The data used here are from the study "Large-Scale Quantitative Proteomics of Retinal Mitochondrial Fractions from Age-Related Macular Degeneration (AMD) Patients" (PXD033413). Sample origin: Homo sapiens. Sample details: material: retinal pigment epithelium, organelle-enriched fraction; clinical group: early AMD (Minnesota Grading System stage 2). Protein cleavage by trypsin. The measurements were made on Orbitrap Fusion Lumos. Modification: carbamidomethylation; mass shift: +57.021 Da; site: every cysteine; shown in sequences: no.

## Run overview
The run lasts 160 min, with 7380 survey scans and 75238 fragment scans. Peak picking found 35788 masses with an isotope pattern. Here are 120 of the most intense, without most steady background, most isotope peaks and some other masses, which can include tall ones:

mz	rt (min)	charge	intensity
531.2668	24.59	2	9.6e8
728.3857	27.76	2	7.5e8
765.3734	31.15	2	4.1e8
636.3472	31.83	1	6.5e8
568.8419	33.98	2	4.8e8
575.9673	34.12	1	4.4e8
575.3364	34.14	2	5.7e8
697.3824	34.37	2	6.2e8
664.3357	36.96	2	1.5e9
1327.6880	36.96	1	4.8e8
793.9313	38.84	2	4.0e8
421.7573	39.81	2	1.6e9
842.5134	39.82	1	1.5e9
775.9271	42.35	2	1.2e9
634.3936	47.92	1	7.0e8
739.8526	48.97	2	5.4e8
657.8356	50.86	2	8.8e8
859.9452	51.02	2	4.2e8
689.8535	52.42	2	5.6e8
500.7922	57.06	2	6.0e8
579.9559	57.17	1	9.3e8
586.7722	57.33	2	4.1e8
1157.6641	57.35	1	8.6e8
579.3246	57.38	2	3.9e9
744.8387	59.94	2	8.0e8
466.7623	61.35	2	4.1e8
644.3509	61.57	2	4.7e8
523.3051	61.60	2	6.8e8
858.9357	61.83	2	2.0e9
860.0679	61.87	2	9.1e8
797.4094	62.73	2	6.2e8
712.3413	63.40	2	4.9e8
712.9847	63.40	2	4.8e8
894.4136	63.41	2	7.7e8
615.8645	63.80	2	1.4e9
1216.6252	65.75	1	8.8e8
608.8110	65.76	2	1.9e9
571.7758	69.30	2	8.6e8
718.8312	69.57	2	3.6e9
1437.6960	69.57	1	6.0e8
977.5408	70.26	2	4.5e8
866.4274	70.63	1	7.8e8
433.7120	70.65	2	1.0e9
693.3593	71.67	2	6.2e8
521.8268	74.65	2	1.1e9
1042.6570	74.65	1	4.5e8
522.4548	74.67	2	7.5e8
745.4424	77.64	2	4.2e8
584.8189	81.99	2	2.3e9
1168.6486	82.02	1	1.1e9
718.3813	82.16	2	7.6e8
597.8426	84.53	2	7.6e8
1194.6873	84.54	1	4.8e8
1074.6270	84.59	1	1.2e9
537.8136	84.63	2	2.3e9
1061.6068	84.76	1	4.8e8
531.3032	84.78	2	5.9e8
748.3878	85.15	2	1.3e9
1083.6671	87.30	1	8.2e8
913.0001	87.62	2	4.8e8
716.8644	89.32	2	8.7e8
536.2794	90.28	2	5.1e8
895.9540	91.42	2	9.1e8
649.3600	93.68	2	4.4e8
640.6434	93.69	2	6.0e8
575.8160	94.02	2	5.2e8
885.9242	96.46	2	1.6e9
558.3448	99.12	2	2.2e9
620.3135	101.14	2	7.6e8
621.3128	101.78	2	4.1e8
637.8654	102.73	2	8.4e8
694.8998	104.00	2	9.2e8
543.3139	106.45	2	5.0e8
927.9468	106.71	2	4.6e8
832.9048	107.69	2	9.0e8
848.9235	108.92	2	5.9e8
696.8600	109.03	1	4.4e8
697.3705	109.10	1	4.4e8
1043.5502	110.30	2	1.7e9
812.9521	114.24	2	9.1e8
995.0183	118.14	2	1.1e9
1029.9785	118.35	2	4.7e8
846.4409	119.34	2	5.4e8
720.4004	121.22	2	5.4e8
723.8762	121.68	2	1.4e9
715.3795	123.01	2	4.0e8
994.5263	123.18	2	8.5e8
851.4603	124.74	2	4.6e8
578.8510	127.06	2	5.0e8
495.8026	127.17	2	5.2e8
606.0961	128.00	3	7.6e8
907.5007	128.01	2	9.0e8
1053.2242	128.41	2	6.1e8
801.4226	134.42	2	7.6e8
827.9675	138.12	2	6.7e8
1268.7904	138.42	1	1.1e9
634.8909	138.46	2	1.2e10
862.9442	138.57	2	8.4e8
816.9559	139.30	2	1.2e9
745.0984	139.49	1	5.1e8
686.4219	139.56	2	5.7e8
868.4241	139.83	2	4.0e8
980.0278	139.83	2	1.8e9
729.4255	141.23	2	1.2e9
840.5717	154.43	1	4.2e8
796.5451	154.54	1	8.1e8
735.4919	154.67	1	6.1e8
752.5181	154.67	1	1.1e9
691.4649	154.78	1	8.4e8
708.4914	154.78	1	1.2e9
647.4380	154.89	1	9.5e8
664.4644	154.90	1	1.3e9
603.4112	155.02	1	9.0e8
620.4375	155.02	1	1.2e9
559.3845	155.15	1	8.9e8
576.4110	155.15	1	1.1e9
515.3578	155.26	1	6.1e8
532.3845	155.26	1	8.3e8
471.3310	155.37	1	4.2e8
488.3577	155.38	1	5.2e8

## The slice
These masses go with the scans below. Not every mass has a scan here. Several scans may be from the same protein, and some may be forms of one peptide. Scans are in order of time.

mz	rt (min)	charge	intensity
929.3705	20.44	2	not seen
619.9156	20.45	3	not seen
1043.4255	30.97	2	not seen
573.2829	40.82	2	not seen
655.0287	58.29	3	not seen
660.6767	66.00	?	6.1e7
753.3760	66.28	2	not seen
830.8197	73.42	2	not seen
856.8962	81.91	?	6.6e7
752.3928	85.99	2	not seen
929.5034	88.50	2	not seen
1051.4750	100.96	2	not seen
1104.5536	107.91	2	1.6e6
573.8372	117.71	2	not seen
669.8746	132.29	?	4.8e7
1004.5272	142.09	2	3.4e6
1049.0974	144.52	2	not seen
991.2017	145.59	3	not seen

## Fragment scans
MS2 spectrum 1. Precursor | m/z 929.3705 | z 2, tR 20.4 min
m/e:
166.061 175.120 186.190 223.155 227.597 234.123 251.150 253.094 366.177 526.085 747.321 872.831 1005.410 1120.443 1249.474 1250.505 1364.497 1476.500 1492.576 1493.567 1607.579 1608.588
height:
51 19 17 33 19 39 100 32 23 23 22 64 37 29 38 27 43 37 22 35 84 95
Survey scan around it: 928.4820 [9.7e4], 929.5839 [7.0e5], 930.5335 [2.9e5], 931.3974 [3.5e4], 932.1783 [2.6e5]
Shortlist:
- IHDQDEDEEEEEGQR (confidence 99%)
Source protein: NSFL1 cofactor p47 (NSFL1C, Q9UNZ2)
Marked peaks:
175.120,y1 +R
747.321,y6
1005.410,y8 +EE
1120.443,y9 +D
1249.474,y10 +E
1364.497,y11 +D
1492.576,y12 +Q
1607.579,y13 +D
872.831,y14²⁺ +H
251.150,b2 +IH
366.177,b3 +D
223.155,a2
253.094,HD internal
1493.567,y12+i
1608.588,y13+i

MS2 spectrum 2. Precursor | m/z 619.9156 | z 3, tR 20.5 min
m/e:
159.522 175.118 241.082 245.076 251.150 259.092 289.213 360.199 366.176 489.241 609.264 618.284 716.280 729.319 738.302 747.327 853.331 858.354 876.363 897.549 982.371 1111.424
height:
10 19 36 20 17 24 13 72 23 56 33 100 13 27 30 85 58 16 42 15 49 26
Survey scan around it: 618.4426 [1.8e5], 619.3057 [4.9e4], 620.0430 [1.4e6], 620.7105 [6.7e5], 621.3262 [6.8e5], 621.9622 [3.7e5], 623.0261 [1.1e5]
The same neutral mass as scan 1, in a different charge state and at about the same time. Shared peaks include scan 1's b2, b3, y1 and y6.
Shortlist:
- IHDQDEDEEEEEGQR (confidence 99%)
Source protein: NSFL1 cofactor p47 (NSFL1C, Q9UNZ2)
Marked peaks:
175.118,y1 +R
360.199,y3 +GQ
489.241,y4 +E
618.284,y5 +E
747.327,y6 +E
876.363,y7 +E
251.150,b2 +IH
366.176,b3 +D
609.264,b5 +QD
738.302,b6 +E
853.331,b7 +D
982.371,b8 +E
1111.424,b9 +E
729.319,y6-H2O
858.354,y7-H2O
241.082,EE-H2O internal
245.076,DE internal
259.092,EE internal

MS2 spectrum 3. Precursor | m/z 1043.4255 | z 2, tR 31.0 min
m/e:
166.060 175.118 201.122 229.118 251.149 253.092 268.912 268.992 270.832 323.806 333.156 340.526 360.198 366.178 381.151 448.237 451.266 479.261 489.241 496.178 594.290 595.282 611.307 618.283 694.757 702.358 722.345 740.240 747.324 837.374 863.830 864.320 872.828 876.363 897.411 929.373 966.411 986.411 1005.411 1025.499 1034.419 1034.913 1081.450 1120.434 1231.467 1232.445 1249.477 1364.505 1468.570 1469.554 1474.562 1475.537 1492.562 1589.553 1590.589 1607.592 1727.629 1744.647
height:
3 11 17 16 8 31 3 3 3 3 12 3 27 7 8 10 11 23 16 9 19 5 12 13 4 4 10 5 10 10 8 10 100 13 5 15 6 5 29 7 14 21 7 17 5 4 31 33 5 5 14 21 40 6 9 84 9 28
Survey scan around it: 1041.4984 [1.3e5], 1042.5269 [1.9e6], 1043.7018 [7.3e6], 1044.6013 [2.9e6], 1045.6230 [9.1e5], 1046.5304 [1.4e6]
Relative to scan 1, this peptide measures about 228.11 Da heavier. Recurring here: scan 1's y6, y8, y9, y10, y11, y12, y13 and y14²⁺. Shifted by that mass: that scan's b2 to 479.261 (b4 here), b3 to 594.290 (b5 here).
Shortlist:
- DLIHDQDEDEEEEEGQR (confidence 99%)
Source protein: NSFL1 cofactor p47 (NSFL1C, Q9UNZ2)
Marked peaks:
175.118,y1 +R
360.198,y3 +GQ
489.241,y4 +E
618.283,y5 +E
747.324,y6 +E
876.363,y7 +E
1005.411,y8 +E
1120.434,y9 +D
1249.477,y10 +E
1364.505,y11 +D
1492.562,y12 +Q
1607.592,y13 +D
1744.647,y14 +H
872.828,y14²⁺
929.373,y15²⁺ +I
229.118,b2 +DL
479.261,b4 +IH
594.290,b5 +D
722.345,b6 +Q
837.374,b7 +D
966.411,b8 +E
1081.450,b9 +D
1468.570,b12 +EEE
863.830,b14²⁺ +EE
1231.467,y10-H2O
1232.445,y10-NH3
1474.562,y12-H2O
1475.537,y12-NH3
1727.629,y14-NH3
864.320,y14-NH3²⁺
201.122,a2
451.266,a4
1034.419,precursor-H2O²⁺
1034.913,precursor-NH3²⁺
251.149,IH internal
253.092,HD internal
366.178,IHD internal
381.151,HDQ internal
496.178,HDQD internal

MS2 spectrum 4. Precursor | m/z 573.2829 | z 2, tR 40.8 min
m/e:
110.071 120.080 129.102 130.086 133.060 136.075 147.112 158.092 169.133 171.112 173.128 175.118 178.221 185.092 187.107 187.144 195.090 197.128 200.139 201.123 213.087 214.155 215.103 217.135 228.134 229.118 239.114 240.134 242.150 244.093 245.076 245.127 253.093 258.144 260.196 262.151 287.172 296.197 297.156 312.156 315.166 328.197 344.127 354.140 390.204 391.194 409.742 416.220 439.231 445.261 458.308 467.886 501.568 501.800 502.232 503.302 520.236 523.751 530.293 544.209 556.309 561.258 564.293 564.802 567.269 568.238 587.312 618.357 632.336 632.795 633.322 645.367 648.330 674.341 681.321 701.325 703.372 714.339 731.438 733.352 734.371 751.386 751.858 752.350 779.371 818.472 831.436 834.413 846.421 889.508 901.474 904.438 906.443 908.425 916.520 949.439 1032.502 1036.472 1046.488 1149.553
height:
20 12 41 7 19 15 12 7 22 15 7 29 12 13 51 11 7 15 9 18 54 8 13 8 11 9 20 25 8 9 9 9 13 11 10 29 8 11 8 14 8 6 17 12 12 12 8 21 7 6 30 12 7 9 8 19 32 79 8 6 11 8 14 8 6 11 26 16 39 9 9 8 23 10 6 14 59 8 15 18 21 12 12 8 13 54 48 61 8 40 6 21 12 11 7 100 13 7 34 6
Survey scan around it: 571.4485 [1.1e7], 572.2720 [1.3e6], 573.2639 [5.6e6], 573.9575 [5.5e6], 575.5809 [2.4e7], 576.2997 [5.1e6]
Shortlist:
- VPDMAEIQSR (confidence 99%)
Source protein: Patatin-like phospholipase domain-containing protein 6 (PNPLA6, Q8IY17)
Marked peaks:
175.118,y1 +R
262.151,y2 +S
632.336,y5 +EIQ
703.372,y6 +A
834.413,y7 +M
949.439,y8 +D
1046.488,y9 +P
523.751,y9²⁺
197.128,b2 +VP
312.156,b3 +D
158.092,y1-NH3
245.127,y2-NH3
169.133,a2
344.127,PDM internal
544.209,PDMAE internal
Likely interfering peptide: LGGSPFGPAGTGK (2+, m/z 573.30): y1 147.112, b2 171.112, b3 228.134, b4 315.166, y6 530.293, y7 587.312, y9 831.436

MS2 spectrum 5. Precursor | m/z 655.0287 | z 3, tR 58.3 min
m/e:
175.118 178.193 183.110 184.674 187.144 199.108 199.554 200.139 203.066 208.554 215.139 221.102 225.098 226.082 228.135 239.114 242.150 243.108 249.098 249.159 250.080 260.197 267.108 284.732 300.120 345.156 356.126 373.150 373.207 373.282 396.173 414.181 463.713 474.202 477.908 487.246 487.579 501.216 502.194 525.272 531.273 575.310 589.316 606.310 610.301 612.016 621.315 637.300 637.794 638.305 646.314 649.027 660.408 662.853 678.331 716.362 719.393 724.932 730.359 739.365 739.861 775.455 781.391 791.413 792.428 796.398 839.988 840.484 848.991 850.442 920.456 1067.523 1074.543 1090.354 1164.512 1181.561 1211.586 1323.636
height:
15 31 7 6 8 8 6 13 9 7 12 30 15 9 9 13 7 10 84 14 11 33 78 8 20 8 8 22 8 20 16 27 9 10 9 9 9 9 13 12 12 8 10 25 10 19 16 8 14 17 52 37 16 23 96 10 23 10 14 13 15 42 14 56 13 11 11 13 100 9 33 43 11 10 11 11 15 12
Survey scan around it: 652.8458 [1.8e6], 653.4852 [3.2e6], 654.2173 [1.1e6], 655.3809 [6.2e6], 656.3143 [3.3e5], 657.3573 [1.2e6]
Shortlist:
- EHFTEGSRPVLSHLLLK (confidence 90%)
Source protein: UDP-glucuronosyltransferase 3A2 (UGT3A2, Q3SY77)
Marked peaks:
260.197,y2 +LK
373.282,y3 +L
187.144,y3²⁺
660.408,y12²⁺
724.932,y13²⁺ +E
775.455,y14²⁺ +T
848.991,y15²⁺ +F
612.016,y16³⁺ +H
267.108,b2 +EH
414.181,b3 +F
739.365,b13²⁺
839.988,y15-H2O²⁺
840.484,y15-NH3²⁺
249.098,b2-H2O
463.713,b8-H2O²⁺
1323.636,b12-NH3
730.359,b13-H2O²⁺
239.114,a2
649.027,precursor-H2O³⁺
739.861,b13²⁺+i
Likely interfering peptide: QNFEIGNNFAR (2+, m/z 655.32): y1 175.118, b2 243.108, y6 678.331, y7 791.413, y8 920.456, y9 1067.523, y10 1181.561

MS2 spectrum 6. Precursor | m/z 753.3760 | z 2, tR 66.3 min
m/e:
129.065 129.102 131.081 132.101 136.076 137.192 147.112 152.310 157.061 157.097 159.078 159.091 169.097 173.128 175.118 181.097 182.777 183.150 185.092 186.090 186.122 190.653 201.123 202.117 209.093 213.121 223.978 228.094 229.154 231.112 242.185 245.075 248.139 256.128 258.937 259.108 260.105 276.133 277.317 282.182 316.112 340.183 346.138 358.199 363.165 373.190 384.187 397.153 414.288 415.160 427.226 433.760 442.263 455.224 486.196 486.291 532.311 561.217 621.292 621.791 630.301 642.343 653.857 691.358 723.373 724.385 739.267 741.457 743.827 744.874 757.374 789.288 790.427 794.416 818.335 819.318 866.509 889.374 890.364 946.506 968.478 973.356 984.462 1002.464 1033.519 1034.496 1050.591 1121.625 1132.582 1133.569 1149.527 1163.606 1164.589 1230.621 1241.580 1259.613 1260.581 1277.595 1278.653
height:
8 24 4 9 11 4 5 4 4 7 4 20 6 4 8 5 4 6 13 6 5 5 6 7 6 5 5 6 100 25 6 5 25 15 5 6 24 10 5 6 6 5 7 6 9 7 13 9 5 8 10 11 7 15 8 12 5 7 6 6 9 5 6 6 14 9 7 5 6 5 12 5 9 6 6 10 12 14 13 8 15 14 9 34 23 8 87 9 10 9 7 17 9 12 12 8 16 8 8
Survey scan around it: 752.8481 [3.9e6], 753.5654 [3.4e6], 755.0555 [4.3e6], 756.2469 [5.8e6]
Shortlist:
- QFSSADEAALKEPI (confidence 99%)
Source protein: Methylcrotonoyl-CoA carboxylase beta chain, mitochondrial (MCCC2, Q9HCC0)
Marked peaks:
132.101,y1 +I
229.154,y2 +P
358.199,y3 +E
486.291,y4 +K
741.457,y7 +AAL
1230.621,y12
276.133,b2 +QF
363.165,b3 +S
1277.595,b12
340.183,y3-H2O
259.108,b2-NH3
346.138,b3-NH3
818.335,b8-H2O
819.318,b8-NH3
889.374,b9-H2O
1260.581,b12-NH3
630.301,b12-H2O²⁺
248.139,a2
316.112,ADE internal
442.263,ALKE internal

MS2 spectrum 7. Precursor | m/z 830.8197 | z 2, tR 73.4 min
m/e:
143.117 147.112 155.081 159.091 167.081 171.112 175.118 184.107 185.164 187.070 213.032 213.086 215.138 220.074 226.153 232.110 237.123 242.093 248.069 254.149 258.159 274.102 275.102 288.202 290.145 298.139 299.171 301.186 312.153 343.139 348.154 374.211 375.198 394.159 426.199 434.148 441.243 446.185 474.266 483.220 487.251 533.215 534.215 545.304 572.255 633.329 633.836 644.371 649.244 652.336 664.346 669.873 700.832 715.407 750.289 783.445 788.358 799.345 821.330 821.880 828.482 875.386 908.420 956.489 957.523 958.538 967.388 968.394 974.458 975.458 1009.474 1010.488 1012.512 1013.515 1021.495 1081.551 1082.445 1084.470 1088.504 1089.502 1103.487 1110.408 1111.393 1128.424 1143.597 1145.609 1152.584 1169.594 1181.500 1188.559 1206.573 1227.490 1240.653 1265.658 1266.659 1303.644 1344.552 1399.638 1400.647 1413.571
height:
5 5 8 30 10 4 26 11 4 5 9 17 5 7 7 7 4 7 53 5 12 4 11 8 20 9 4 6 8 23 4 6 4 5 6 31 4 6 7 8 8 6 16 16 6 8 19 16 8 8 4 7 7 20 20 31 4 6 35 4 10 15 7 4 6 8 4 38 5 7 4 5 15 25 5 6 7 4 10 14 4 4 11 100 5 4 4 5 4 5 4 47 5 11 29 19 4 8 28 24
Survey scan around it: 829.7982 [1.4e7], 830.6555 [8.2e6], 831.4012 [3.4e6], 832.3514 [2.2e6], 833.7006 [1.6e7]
Shortlist:
- SCWVCFATDEDDR (confidence 99%)
Source protein: E3 ubiquitin-protein ligase MARCHF5 (MARCHF5, Q9NX47)
Marked peaks:
175.118,y1 +R
290.145,y2 +D
534.215,y4 +ED
649.244,y5 +D
750.289,y6 +T
821.330,y7 +A
968.394,y8 +F
1128.424,y9 +C
1227.490,y10 +V
1413.571,y11 +W
248.069,b2 +SC
434.148,b3 +W
533.215,b4 +V
1110.408,y9-H2O
1111.393,y9-NH3
220.074,a2
446.185,CWV internal
159.091,Imm-W

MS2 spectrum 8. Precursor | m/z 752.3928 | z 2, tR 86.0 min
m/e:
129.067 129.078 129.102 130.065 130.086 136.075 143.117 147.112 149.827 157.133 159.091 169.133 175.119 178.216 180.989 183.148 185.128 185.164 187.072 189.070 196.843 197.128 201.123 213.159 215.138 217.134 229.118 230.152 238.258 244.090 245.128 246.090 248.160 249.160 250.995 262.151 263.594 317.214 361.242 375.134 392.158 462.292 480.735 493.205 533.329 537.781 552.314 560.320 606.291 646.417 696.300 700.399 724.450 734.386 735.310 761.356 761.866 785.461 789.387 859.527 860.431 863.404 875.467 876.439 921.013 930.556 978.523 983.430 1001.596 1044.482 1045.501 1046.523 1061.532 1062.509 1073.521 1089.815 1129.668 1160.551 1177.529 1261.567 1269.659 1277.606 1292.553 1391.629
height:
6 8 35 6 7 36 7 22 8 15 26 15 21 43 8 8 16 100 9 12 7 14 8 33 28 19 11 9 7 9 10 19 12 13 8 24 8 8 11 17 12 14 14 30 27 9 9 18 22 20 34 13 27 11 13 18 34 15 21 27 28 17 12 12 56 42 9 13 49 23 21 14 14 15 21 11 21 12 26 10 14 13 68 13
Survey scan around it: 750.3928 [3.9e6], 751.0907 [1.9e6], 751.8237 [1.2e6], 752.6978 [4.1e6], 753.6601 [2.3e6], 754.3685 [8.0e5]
Shortlist:
- MGGEQAANVLATITK (confidence 99%)
Source protein: Methylcrotonoyl-CoA carboxylase beta chain, mitochondrial (MCCC2, Q9HCC0)
Marked peaks:
147.112,y1 +K
248.160,y2 +T
361.242,y3 +I
462.292,y4 +T
533.329,y5 +A
646.417,y6 +L
859.527,y8 +NV
930.556,y9 +A
1001.596,y10 +A
1129.668,y11 +Q
189.070,b2 +MG
246.090,b3 +G
375.134,b4 +E
129.102,y1-H2O
130.086,y1-NH3
230.152,y2-H2O

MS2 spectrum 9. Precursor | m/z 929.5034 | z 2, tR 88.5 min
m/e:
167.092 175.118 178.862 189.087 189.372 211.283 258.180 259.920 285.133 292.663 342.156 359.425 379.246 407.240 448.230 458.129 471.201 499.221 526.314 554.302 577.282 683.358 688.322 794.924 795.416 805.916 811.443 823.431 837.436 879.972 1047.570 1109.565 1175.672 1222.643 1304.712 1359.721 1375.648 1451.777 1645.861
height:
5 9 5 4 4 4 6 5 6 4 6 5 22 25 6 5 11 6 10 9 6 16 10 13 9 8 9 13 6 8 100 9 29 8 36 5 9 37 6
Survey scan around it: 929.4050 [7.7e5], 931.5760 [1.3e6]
Shortlist:
- VLGHFEKPLFLELCR (confidence 99%)
Source protein: Patatin-like phospholipase domain-containing protein 6 (PNPLA6, Q8IY17)
Marked peaks:
175.118,y1 +R
448.230,y3 +LC
577.282,y4 +E
837.436,y6 +FL
1047.570,y8 +PL
1175.672,y9 +K
1304.712,y10 +E
1451.777,y11 +F
794.924,y12²⁺ +H
1645.861,y13 +G
823.431,y13²⁺
879.972,y14²⁺ +L
407.240,b4
554.302,b5 +F
683.358,b6 +E
811.443,b7 +K
379.246,a4
526.314,a5
285.133,HF internal
342.156,GHF internal
471.201,GHFE internal

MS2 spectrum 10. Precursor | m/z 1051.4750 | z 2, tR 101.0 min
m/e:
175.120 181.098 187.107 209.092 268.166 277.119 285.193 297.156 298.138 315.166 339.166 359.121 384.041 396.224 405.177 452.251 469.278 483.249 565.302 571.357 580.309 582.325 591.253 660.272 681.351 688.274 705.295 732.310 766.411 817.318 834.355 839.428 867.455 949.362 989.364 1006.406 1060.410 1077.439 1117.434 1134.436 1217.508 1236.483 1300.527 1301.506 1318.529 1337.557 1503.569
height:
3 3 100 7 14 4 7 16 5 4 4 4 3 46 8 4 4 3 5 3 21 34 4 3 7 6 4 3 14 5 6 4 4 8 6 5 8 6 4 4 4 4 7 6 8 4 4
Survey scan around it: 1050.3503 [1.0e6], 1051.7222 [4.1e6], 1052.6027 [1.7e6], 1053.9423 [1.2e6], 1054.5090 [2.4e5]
Shortlist:
- AGFEWNEDGAGTTPSPGLQPA (confidence 99%)
Source protein: Pigment epithelium-derived factor (SERPINF1, P36955)
Marked peaks:
187.107,y2 +PA
315.166,y3 +Q
582.325,y6 +PGL
766.411,y8 +PS
867.455,y9 +T
405.177,b4
591.253,b5 +W
705.295,b6 +N
834.355,b7 +E
949.362,b8 +D
1006.406,b9 +G
1077.439,b10 +A
1134.436,b11 +G
297.156,y3-H2O
298.138,y3-NH3
565.302,y6-NH3
688.274,b6-NH3
817.318,b7-NH3
989.364,b9-NH3
1060.410,b10-NH3
1117.434,b11-NH3
1217.508,b12-H2O
1318.529,b13-H2O
268.166,PGL internal
277.119,FE internal
339.166,PSPG internal
359.121,NED internal
396.224,PGLQ internal
452.251,PSPGL internal
580.309,PSPGLQ internal

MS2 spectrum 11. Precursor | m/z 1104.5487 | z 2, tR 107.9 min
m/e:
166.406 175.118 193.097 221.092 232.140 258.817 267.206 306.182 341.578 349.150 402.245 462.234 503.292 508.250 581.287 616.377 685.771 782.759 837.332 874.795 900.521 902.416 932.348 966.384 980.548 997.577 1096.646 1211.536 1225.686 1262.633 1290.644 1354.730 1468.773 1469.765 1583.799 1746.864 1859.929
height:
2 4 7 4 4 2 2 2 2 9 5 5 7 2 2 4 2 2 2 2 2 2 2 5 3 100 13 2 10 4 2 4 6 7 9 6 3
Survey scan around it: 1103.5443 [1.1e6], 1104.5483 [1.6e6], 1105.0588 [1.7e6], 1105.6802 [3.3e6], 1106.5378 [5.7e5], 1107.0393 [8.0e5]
Shortlist:
- GYQLYDNEEVPGGGIITGIGR (confidence 99%)
Source protein: Methylcrotonoyl-CoA carboxylase beta chain, mitochondrial (MCCC2, Q9HCC0)
Marked peaks:
175.118,y1 +R
232.140,y2 +G
402.245,y4 +GI
503.292,y5 +T
616.377,y6 +I
900.521,y10
997.577,y11 +P
1096.646,y12 +V
1225.686,y13 +E
1354.730,y14 +E
1468.773,y15 +N
1583.799,y16 +D
1746.864,y17 +Y
221.092,b2 +GY
349.150,b3 +Q
462.234,b4 +L
980.548,y11-NH3
966.384,b8-NH3
193.097,a2
1469.765,y15+i

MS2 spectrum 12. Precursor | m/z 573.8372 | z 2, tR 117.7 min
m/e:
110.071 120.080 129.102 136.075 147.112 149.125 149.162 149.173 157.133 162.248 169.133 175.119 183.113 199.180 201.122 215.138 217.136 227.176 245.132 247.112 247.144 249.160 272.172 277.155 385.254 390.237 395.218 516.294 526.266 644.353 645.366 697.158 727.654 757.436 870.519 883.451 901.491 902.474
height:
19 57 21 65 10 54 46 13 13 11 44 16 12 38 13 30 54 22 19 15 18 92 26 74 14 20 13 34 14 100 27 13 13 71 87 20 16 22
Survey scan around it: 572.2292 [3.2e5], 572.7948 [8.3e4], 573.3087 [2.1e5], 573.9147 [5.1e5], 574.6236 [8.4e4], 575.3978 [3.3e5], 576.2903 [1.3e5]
Shortlist:
- LYLIQMIPR (confidence 99%)
Source protein: Dimethyladenosine transferase 2, mitochondrial (TFB2M, Q9H5Q4)
Marked peaks:
175.119,y1 +R
272.172,y2 +P
385.254,y3 +I
516.294,y4 +M
644.353,y5 +Q
757.436,y6 +I
870.519,y7 +L
277.155,b2 +LY
390.237,b3 +L
249.160,a2
199.180,LI-CO internal
217.136,MI-CO internal
227.176,LI internal
245.132,MI internal
136.075,Imm-Y

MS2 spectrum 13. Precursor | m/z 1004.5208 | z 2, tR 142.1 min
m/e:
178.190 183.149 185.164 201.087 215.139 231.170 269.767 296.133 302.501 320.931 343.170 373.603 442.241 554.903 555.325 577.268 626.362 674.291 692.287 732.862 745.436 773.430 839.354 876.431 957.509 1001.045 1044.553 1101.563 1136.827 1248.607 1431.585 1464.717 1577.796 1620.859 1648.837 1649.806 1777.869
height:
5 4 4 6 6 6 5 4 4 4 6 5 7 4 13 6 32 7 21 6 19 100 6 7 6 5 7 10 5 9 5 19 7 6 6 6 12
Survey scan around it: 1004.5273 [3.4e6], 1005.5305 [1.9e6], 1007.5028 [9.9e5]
Shortlist:
- RADVLAFPSSGFTDLAEIV (confidence 99%)
Source protein: Patatin-like phospholipase domain-containing protein 6 (PNPLA6, Q8IY17)
Marked peaks:
231.170,y2 +IV
343.170,b3 +RAD
442.241,b4 +V
555.325,b5 +L
626.362,b6 +A
773.430,b7 +F
957.509,b9 +PS
1044.553,b10 +S
1101.563,b11 +G
1464.717,b14 +FTD
732.862,b14²⁺
1577.796,b15 +L
1648.837,b16 +A
1777.869,b17 +E
745.436,a7
201.087,AE internal

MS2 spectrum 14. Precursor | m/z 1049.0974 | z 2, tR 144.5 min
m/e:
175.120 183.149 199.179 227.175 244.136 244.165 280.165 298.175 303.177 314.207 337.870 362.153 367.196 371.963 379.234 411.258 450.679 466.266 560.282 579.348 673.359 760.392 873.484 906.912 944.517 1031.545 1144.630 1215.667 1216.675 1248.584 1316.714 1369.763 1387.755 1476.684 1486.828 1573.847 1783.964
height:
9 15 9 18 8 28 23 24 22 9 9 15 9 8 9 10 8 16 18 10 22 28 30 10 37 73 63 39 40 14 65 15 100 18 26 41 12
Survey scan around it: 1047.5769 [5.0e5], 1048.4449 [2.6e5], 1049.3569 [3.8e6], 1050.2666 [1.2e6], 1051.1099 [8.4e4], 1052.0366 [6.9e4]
Shortlist:
- LLSPLSVATALSALSLGAEQR (confidence 99%)
Source protein: Pigment epithelium-derived factor (SERPINF1, P36955)
Marked peaks:
175.120,y1 +R
303.177,y2 +Q
560.282,y5 +GAE
673.359,y6 +L
760.392,y7 +S
873.484,y8 +L
944.517,y9 +A
1031.545,y10 +S
1144.630,y11 +L
1215.667,y12 +A
1316.714,y13 +T
1387.755,y14 +A
1486.828,y15 +V
1573.847,y16 +S
1783.964,y18 +PL
227.175,b2 +LL
314.207,b3 +S
411.258,b4 +P
199.179,a2
280.165,LSP-H2O internal
298.175,LSP internal
1216.675,y12+i

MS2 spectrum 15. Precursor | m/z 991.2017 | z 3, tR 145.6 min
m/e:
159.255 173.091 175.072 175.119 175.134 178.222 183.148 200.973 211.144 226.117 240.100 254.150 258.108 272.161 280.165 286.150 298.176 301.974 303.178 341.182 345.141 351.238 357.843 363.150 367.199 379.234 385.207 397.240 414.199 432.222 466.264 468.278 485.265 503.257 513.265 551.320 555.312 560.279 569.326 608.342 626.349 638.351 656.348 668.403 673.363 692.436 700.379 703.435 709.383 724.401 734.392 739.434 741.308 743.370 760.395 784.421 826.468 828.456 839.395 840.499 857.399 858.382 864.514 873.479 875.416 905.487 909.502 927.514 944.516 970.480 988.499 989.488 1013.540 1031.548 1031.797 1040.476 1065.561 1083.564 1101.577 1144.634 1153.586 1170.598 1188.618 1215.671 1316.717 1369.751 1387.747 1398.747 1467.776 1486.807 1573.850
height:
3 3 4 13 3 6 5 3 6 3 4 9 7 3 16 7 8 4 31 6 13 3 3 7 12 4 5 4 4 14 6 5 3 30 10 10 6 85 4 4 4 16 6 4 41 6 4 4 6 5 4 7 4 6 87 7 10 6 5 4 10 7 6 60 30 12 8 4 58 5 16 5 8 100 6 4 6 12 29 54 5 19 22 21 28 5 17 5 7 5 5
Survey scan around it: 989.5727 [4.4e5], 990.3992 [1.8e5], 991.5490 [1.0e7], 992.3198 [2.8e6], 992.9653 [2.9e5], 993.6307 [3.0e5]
Relative to scan 14, this peptide measures about 874.40 Da heavier. The peaks in common include that scan's y8, y9, y10, y11, y12, y13, y14 and y16. Moved by the same mass: that scan's b2 to 1101.577 (b11 here), b3 to 1188.618 (b12 here).
Shortlist:
- SSTSPTTNVLLSPLSVATALSALSLGAEQR (confidence 99%)
Source protein: Pigment epithelium-derived factor (SERPINF1, P36955)
Marked peaks:
175.119,y1 +R
303.178,y2 +Q
432.222,y3 +E
503.257,y4 +A
560.279,y5 +G
673.363,y6 +L
760.395,y7 +S
873.479,y8 +L
944.516,y9 +A
1031.548,y10 +S
1144.634,y11 +L
1215.671,y12 +A
608.342,y12²⁺
1316.717,y13 +T
1387.747,y14 +A
1573.850,y16 +SV
175.072,b2 +SS
363.150,b4 +TS
875.416,b9
988.499,b10 +L
1101.577,b11 +L
1188.618,b12 +S
1398.747,b14 +PL
286.150,y2-NH3
743.370,y7-NH3
1013.540,y10-H2O
1369.751,y14-H2O
258.108,b3-H2O
345.141,b4-H2O
857.399,b9-H2O
858.382,b9-NH3
970.480,b10-H2O
1083.564,b11-H2O
1170.598,b12-H2O
1467.776,b15-H2O
173.091,AT internal
183.148,PL-CO internal
211.144,PL internal
254.150,VAT-H2O internal
272.161,VAT internal
280.165,LSP-H2O internal
298.176,LSP internal
385.207,SPLS internal
414.199,PTTN internal
468.278,PLSVA internal
513.265,PTTNV internal
569.326,PLSVAT internal
626.349,PTTNVL internal

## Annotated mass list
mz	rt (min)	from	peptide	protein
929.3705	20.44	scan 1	IHDQDEDEEEEEGQR	NSFL1C
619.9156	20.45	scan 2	IHDQDEDEEEEEGQR	NSFL1C
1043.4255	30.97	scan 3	DLIHDQDEDEEEEEGQR	NSFL1C
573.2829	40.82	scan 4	VPDMAEIQSR	PNPLA6
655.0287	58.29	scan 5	EHFTEGSRPVLSHLLLK	UGT3A2
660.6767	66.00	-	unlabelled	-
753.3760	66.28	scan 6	QFSSADEAALKEPI	MCCC2
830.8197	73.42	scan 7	SCWVCFATDEDDR	MARCHF5
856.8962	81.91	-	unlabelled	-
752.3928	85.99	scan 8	MGGEQAANVLATITK	MCCC2
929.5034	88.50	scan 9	VLGHFEKPLFLELCR	PNPLA6
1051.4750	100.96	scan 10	AGFEWNEDGAGTTPSPGLQPA	SERPINF1
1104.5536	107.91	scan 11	GYQLYDNEEVPGGGIITGIGR	MCCC2
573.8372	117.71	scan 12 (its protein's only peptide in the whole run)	LYLIQMIPR	TFB2M (rests on one peptide)
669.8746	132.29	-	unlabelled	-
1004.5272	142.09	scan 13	RADVLAFPSSGFTDLAEIV	PNPLA6
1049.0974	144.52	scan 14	LLSPLSVATALSALSLGAEQR	SERPINF1
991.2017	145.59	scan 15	SSTSPTTNVLLSPLSVATALSALSLGAEQR	SERPINF1

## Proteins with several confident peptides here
- Scans 1, 2 and 3: 2 peptides of NSFL1 cofactor p47 (NSFL1C, Q9UNZ2). These scans cover residues 77-93 of its 370 residues.
- Scans 4, 9 and 13: 3 peptides of Patatin-like phospholipase domain-containing protein 6 (PNPLA6, Q8IY17). These scans cover residues 195-209, 1193-1202 and 1280-1298 of its 1375 residues.
- Scans 6, 8 and 11: 3 peptides of Methylcrotonoyl-CoA carboxylase beta chain, mitochondrial (MCCC2, Q9HCC0). These scans cover residues 105-125, 473-487 and 496-509 of its 563 residues.
- Scans 10, 14 and 15: 3 peptides of Pigment epithelium-derived factor (SERPINF1, P36955). These scans cover residues 70-99 and 360-380 of its 418 residues.